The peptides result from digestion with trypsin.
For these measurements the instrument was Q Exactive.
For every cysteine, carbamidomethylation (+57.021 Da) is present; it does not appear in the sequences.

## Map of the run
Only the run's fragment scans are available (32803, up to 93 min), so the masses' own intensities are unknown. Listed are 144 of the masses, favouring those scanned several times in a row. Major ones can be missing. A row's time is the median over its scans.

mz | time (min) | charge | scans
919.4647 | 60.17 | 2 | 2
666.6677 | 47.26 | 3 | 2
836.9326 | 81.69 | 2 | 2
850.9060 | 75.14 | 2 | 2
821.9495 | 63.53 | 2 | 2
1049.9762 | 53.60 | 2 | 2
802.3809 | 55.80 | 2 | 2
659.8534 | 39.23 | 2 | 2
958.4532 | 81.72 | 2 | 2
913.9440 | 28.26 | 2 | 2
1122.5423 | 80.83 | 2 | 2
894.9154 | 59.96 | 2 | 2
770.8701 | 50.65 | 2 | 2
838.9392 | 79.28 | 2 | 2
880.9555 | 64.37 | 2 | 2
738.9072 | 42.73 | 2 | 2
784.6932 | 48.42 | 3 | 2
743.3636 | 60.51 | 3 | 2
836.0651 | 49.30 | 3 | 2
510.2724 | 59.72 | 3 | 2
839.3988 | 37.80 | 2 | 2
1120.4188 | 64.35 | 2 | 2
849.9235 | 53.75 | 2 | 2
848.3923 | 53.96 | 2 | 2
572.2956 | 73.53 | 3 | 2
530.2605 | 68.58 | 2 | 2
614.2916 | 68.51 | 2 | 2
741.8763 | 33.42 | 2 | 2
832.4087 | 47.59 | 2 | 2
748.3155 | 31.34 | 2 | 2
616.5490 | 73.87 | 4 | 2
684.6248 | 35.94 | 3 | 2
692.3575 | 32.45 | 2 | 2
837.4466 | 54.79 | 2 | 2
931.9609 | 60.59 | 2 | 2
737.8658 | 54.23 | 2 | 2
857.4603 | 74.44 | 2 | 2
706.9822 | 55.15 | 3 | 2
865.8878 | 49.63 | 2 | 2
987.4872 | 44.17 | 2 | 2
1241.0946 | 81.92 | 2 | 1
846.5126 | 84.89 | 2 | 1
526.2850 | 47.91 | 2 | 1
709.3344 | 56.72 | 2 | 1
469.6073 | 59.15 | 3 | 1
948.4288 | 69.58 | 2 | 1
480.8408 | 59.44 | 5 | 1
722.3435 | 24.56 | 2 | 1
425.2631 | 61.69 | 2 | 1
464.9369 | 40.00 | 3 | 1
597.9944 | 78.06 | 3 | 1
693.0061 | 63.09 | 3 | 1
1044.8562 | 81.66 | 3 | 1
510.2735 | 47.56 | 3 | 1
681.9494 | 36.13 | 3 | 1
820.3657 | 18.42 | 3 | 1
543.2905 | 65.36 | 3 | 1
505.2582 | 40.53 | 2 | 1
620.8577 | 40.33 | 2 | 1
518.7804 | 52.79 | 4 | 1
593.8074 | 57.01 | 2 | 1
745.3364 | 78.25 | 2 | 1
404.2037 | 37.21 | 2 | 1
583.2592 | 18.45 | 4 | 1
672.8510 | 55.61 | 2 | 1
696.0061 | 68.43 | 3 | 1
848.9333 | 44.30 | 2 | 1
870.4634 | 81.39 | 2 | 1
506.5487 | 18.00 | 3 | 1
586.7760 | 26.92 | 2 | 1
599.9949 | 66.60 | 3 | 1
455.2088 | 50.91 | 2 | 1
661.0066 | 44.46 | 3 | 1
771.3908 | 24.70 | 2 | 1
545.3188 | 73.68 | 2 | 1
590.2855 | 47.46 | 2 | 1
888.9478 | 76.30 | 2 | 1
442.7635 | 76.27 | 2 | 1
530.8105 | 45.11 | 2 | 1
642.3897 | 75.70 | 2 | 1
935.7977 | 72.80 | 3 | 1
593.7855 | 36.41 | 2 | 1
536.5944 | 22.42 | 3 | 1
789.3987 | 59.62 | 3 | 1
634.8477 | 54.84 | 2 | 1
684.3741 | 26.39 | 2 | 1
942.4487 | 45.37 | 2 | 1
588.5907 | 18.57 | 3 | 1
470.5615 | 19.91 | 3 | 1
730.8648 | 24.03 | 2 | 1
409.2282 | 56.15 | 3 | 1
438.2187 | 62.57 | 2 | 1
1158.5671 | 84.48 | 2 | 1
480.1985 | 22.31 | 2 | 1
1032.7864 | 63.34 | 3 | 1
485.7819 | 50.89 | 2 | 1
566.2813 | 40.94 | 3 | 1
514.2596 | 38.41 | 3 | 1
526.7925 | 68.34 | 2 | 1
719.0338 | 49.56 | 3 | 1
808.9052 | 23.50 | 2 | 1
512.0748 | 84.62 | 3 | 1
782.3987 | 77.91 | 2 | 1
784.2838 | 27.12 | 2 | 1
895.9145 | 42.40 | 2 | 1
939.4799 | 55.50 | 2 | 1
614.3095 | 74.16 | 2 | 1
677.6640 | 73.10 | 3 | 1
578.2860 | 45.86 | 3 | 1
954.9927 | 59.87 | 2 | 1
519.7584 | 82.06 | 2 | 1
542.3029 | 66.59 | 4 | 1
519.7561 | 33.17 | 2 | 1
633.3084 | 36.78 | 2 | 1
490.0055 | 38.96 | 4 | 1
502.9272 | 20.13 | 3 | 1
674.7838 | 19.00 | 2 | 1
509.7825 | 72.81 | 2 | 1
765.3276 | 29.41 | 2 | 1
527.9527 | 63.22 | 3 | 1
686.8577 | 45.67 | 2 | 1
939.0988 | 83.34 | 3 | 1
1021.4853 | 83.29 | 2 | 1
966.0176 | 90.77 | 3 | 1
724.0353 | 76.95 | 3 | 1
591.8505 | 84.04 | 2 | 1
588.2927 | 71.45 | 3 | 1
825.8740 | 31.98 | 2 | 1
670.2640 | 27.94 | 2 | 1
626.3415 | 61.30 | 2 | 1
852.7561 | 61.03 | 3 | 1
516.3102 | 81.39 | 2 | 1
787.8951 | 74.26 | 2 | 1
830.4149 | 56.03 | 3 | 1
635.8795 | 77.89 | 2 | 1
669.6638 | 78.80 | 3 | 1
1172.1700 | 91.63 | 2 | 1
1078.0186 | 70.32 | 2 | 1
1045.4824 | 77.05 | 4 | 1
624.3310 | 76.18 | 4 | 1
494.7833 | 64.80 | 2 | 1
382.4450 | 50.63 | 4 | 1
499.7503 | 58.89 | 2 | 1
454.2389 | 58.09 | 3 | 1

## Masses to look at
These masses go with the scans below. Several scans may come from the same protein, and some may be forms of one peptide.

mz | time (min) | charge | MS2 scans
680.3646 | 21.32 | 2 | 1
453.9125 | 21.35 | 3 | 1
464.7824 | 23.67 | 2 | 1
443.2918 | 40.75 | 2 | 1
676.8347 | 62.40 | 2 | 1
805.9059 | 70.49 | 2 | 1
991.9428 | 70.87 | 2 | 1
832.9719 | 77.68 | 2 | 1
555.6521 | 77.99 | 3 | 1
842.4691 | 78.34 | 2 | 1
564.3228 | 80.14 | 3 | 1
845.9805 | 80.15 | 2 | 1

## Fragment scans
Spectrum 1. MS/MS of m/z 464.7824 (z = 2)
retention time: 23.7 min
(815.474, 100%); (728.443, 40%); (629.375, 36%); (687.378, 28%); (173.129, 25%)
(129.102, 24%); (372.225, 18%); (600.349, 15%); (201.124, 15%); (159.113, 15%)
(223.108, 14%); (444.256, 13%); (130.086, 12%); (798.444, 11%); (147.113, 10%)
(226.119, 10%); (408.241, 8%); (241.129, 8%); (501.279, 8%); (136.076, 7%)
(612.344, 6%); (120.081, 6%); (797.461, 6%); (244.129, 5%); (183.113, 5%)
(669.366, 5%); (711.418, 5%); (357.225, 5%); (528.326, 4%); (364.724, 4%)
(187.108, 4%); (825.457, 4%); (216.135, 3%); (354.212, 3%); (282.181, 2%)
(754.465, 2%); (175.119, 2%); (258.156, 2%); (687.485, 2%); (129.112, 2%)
Labelled peaks:
129.102  y1-H2O
130.086  y1-NH3
147.113  y1
159.113  int. SV-CO
173.129  a2
183.113  b2-H2O
187.108  int. SV
201.124  b2
226.119  int. PQ
258.156  int. TR
282.181  b3-H2O
354.212  y3-H2O
357.225  int. VTR
364.724  y6²⁺
372.225  y3
408.241  y7²⁺
444.256  int. SVTR
528.326  y4
612.344  y5-NH3
629.375  y5
711.418  y6-NH3
728.443  y6
797.461  y7-H2O
798.444  y7-NH3
815.474  y7
Matches:
- ISVTRPQK (almost certain)

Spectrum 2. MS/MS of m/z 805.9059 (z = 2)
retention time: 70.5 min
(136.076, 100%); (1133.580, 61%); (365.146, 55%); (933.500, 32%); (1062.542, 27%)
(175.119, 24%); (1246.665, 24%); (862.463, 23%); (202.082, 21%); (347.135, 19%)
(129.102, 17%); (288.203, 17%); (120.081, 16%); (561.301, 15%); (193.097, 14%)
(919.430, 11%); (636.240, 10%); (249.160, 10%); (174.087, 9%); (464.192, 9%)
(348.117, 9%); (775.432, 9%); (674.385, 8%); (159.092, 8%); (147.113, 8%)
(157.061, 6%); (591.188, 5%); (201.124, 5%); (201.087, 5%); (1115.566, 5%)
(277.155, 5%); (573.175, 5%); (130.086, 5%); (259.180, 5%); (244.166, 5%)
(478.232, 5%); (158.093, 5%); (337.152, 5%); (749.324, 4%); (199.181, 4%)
Labelled peaks:
136.076  imm(Y)
158.093  y1-NH3
174.087  a2
175.119  y1
201.087  int. AE
202.082  b2
249.160  int. YI-CO
277.155  int. YI
288.203  y2
337.152  a3
347.135  b3-H2O
348.117  b3-NH3
365.146  b3
478.232  b4
561.301  y5
674.385  y6
775.432  y7
862.463  y8
933.500  y9
1062.542  y10
1115.566  y11-H2O
1133.580  y11
1246.665  y12
Matches:
- NSYIAEASTLGSELR (almost certain)

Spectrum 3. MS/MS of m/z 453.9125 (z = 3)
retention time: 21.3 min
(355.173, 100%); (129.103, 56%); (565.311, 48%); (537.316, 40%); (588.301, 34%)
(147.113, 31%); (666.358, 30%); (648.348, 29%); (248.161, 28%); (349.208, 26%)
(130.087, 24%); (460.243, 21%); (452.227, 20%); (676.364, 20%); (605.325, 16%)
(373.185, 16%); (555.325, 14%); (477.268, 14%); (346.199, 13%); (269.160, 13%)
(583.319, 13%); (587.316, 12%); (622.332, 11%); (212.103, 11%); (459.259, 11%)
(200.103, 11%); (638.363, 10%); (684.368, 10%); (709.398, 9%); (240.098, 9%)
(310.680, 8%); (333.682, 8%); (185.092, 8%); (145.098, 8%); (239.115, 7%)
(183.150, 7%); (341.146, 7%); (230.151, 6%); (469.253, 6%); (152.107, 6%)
Labelled peaks:
129.103  y1-H2O
130.087  y1-NH3
147.113  y1
200.103  int. AQ
230.151  y2-H2O
248.161  y2
333.682  b6-H2O²⁺
349.208  y3
355.173  b3-H2O
373.185  b3
452.227  b4-H2O
459.259  y4-H2O
460.243  y4-NH3
477.268  y4
555.325  a5
565.311  b5-H2O
583.319  b5
587.316  y5-H2O
588.301  y5-NH3
605.325  y5
666.358  b6-H2O
676.364  y6
684.368  b6
Matches:
- ESRPLTAQQTTK (more likely than not)

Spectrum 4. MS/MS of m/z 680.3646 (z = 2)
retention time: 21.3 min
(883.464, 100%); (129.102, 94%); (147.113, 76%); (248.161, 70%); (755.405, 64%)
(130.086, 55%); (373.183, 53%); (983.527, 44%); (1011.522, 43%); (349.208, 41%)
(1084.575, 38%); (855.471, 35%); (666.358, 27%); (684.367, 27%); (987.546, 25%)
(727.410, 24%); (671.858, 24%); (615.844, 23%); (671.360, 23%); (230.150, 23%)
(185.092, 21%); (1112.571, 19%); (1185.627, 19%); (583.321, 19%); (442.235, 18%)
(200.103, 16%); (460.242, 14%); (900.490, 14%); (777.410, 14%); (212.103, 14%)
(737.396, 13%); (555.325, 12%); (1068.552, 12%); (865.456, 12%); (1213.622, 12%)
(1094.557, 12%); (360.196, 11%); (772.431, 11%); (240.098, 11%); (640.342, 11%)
Labelled peaks:
129.102  y1-H2O
130.086  y1-NH3
147.113  y1
200.103  int. AQ
230.150  y2-H2O
248.161  y2
349.208  y3
373.183  b3
442.235  b8²⁺
460.242  y4-NH3
555.325  a5
583.321  b5
615.844  y11²⁺
666.358  b6-H2O
671.360  precursor-H2O²⁺
671.858  precursor-NH3²⁺
684.367  b6
727.410  a7
737.396  b7-H2O
755.405  b7
777.410  y7
855.471  a8
865.456  b8-H2O
883.464  b8
983.527  a9
987.546  y9
1011.522  b9
1084.575  a10
1094.557  b10-H2O
1112.571  b10
1185.627  a11
1213.622  b11
Matches:
- ESRPLTAQQTTK (more likely than not)

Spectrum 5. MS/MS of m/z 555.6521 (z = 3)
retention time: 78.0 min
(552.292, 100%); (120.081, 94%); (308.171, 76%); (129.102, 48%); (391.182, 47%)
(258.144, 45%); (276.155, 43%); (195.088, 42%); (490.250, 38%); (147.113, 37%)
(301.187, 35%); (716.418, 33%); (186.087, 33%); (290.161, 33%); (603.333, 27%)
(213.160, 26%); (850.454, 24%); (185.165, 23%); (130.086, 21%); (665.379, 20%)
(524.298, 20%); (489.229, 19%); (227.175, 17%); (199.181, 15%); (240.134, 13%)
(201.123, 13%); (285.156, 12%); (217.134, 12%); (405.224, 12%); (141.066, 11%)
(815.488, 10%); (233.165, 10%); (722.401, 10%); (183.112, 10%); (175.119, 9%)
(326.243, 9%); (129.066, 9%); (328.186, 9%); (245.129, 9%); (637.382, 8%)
Labelled peaks:
120.081  imm(F)
129.102  y1-H2O
130.086  y1-NH3
147.113  y1
185.165  int. VL-CO
186.087  int. GQ
195.088  b2
199.181  int. LL-CO
213.160  int. VL
217.134  int. PF-CO
227.175  int. LL
245.129  int. PF
258.144  y2-H2O
276.155  y2
285.156  int. GQV
290.161  b3-H2O
308.171  b3
326.243  int. VLL
328.186  int. LVD
391.182  y3
405.224  b4
490.250  y4
524.298  a5
552.292  b5
603.333  y5
637.382  a6
665.379  b6
716.418  y6
722.401  b7
815.488  y7
850.454  b8
Matches:
- HGIPFLGQVLLVDEK (almost certain)

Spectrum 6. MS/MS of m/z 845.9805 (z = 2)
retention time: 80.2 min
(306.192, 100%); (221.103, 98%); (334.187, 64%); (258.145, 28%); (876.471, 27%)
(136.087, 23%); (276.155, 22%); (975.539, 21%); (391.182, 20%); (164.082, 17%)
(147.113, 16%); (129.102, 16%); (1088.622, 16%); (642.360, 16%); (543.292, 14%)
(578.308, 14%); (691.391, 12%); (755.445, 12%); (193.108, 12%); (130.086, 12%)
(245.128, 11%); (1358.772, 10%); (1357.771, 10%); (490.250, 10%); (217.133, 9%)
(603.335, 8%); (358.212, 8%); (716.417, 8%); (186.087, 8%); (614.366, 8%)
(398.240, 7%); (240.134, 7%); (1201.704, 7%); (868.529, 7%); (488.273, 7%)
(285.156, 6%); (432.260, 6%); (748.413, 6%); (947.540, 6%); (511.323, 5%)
Relative to scan 5, the neutral mass is about 26.01 Da heavier. Shared peaks include that scan's y1, y2, y3, y4, y5 and y6. Shifted by that mass: scan 5's b2 to 221.103, b3 to 334.187, b5 to 578.308, b6 to 691.391, b7 to 748.413.
Labelled peaks:
129.102  y1-H2O
130.086  y1-NH3
136.087  a1
147.113  y1
164.082  b1
186.087  int. GQ
193.108  a2
217.133  int. PF-CO
221.103  b2
245.128  int. PF
258.145  y2-H2O
276.155  y2
285.156  int. GQV
306.192  a3
334.187  b3
358.212  int. IPF
391.182  y3
398.240  int. LGQV
488.273  b9²⁺
490.250  y4
543.292  int. PFLGQ
578.308  b5
603.335  y5
642.360  int. PFLGQV
691.391  b6
716.417  y6
748.413  b7
876.471  b8
947.540  a9
975.539  b9
1088.622  b10
1201.704  b11
1357.771  y12
1358.772  y12+i
Matches:
- (+26.02)-HGIPFLGQVLLVDEK (highly likely)

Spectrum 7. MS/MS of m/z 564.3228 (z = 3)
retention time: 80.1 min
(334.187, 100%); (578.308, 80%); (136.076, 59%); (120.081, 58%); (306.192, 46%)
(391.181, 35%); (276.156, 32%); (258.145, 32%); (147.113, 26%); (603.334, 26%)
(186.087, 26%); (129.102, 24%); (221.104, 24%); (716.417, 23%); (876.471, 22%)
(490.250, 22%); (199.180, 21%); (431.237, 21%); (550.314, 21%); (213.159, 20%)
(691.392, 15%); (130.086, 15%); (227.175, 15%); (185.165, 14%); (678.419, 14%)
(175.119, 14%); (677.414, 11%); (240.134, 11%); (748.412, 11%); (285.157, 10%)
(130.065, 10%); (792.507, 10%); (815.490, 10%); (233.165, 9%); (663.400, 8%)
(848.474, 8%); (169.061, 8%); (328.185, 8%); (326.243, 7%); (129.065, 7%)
Same neutral mass as scan 6, in a different charge state and at about the same time. Shared peaks include scan 6's b7, b8, y1, y2, y3, y4, y5 and y6.
Labelled peaks:
120.081  imm(F)
129.102  y1-H2O
130.086  y1-NH3
147.113  y1
185.165  int. VL-CO
186.087  int. GQ
199.180  int. LL-CO
213.159  int. VL
221.104  b2
227.175  int. LL
258.145  y2-H2O
276.156  y2
285.157  int. GQV
306.192  a3
326.243  int. VLL
328.185  int. LVD
334.187  b3
391.181  y3
431.237  b4
490.250  y4
550.314  a5
578.308  b5
603.334  y5
663.400  a6
691.392  b6
716.417  y6
748.412  b7
815.490  y7
848.474  a8
876.471  b8
Matches:
- (+26.02)-HGIPFLGQVLLVDEK (highly likely)

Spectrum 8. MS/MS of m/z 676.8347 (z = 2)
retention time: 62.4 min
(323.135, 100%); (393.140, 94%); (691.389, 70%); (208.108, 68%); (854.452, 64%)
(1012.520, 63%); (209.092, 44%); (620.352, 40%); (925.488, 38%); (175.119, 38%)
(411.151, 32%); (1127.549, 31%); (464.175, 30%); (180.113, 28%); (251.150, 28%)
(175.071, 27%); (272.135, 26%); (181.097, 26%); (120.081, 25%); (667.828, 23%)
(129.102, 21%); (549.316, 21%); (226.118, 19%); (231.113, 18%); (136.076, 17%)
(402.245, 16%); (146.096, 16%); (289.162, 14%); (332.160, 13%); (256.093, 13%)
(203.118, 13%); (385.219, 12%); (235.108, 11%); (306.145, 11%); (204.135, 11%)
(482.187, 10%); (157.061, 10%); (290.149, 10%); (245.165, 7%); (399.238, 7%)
Labelled peaks:
120.081  imm(F)
136.076  imm(Y)
175.119  y1
208.108  b2-H2O
209.092  b2-NH3
226.118  b2
235.108  int. AY
272.135  y2-NH3
289.162  y2
290.149  int. AAF
306.145  int. AYA
323.135  b3-H2O
385.219  y3-NH3
402.245  y3
411.151  b4-NH3
482.187  b5-NH3
549.316  y4
620.352  y5
667.828  precursor-H2O²⁺
691.389  y6
854.452  y7
925.488  y8
1012.520  y9
1127.549  y10
Matches:
- QPN(+0.98)SAYAAFLNR (almost certain)

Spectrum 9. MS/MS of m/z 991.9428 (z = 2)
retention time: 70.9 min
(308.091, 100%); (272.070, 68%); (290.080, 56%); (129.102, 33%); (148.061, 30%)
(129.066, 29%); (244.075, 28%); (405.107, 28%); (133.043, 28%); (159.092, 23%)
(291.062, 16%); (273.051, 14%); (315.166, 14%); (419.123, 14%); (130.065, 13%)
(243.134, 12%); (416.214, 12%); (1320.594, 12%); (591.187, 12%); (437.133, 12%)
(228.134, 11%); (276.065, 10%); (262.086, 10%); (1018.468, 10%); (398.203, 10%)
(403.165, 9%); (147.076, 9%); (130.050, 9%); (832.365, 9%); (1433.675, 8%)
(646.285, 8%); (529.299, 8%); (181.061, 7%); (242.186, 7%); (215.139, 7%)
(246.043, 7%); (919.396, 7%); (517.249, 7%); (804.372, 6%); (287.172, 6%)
Labelled peaks:
130.050  y1-H2O
133.043  imm(C(cam))
148.061  y1
159.092  imm(W)
215.139  int. IE-CO
228.134  int. GGL
242.186  b2
243.134  int. IE
276.065  int. CD
290.080  y2-H2O
308.091  y2
315.166  int. SGGL
403.165  int. IEC
405.107  int. CDE
419.123  y3-H2O
437.133  y3
517.249  b4
591.187  int. CDEW
646.285  b5
804.372  a6
832.365  b6
919.396  b7
1018.468  b8
1320.594  b12
1433.675  b13
Matches:
- LKCDEWSVTSGGLIECE (almost certain)

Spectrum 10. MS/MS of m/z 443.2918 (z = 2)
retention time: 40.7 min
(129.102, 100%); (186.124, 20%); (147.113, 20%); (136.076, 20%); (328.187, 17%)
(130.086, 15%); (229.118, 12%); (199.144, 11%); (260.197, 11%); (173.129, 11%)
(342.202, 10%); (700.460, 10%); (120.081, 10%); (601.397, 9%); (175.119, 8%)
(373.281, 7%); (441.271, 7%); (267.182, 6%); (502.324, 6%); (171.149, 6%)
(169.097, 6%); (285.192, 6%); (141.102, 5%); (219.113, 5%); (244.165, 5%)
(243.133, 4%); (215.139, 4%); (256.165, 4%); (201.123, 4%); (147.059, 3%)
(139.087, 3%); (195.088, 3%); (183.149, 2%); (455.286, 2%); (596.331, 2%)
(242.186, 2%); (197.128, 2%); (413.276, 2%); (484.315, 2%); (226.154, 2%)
Labelled peaks:
129.102  y1-H2O
130.086  y1-NH3
147.113  y1
169.097  b2-NH3
186.124  b2
242.186  y2-H2O
260.197  y2
267.182  b3-H2O
285.192  b3
328.187  int. VVE
342.202  int. VEL
373.281  y3
441.271  int. VVEL
455.286  int. VELL
484.315  y4-H2O
502.324  y4
601.397  y5
700.460  y6
Matches:
- GKVVELLK (almost certain)

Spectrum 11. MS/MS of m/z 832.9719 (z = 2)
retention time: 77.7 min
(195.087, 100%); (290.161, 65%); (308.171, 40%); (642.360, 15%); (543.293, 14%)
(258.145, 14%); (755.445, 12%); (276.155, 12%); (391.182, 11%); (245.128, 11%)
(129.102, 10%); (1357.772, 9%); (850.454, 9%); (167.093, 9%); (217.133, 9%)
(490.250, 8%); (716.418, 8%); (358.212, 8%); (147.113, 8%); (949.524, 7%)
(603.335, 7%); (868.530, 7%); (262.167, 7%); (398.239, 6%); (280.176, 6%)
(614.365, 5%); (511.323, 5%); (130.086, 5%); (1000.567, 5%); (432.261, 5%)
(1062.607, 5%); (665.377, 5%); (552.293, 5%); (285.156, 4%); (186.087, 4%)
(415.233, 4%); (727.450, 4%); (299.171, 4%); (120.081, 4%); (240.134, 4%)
The same neutral mass as scan 5, in a different charge state and at about the same time. Shared peaks include scan 5's b6, b8, y1, y2, y3, y4, y5 and y6.
Labelled peaks:
120.081  imm(F)
129.102  y1-H2O
130.086  y1-NH3
147.113  y1
167.093  a2
186.087  int. GQ
195.087  b2
217.133  int. PF-CO
245.128  int. PF
258.145  y2-H2O
276.155  y2
280.176  a3
285.156  int. GQV
290.161  b3-H2O
299.171  int. LGQ
308.171  b3
358.212  int. IPF
391.182  y3
398.239  int. LGQV
415.233  int. GIPF
490.250  y4
543.293  int. PFLGQ
552.293  b5
603.335  y5
642.360  int. PFLGQV
665.377  b6
716.418  y6
850.454  b8
949.524  b9
1000.567  y9
1062.607  b10
1357.772  y12
Matches:
- HGIPFLGQVLLVDEK (almost certain)

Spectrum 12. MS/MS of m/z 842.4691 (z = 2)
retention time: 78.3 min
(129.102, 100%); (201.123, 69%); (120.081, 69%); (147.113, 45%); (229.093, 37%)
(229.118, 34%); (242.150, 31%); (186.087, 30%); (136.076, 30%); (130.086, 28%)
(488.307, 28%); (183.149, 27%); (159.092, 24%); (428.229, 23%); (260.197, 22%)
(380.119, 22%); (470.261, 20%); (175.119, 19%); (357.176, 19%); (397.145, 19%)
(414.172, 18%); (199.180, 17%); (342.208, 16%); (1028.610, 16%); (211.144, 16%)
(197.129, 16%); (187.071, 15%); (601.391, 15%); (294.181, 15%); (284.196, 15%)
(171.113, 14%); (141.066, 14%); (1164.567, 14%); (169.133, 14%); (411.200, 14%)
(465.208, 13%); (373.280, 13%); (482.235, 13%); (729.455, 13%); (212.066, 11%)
Labelled peaks:
129.102  y1-H2O
130.086  y1-NH3
147.113  y1
159.092  imm(W)
186.087  b2
260.197  y2
357.176  int. QID
373.280  y3
397.145  b4-NH3
414.172  b4
428.229  int. IQW
470.261  int. LQID
488.307  y4
601.391  y5
729.455  y6
1028.610  y8
Matches:
- ANNNIQWLQIDLLK picked at isotope +1 (almost certain)

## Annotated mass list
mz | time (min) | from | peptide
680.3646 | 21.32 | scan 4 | ESRPLTAQQTTK (uncertain)
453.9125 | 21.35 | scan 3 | ESRPLTAQQTTK (uncertain)
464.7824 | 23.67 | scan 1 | ISVTRPQK
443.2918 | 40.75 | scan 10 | GKVVELLK
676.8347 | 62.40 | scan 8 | QPN(+0.98)SAYAAFLNR
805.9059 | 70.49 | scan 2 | NSYIAEASTLGSELR
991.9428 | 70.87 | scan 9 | LKCDEWSVTSGGLIECE
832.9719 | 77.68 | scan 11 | HGIPFLGQVLLVDEK
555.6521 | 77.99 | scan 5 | HGIPFLGQVLLVDEK
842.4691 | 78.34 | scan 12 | ANNNIQWLQIDLLK picked at isotope +1
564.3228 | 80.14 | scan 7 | (+26.02)-HGIPFLGQVLLVDEK
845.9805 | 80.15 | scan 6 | (+26.02)-HGIPFLGQVLLVDEK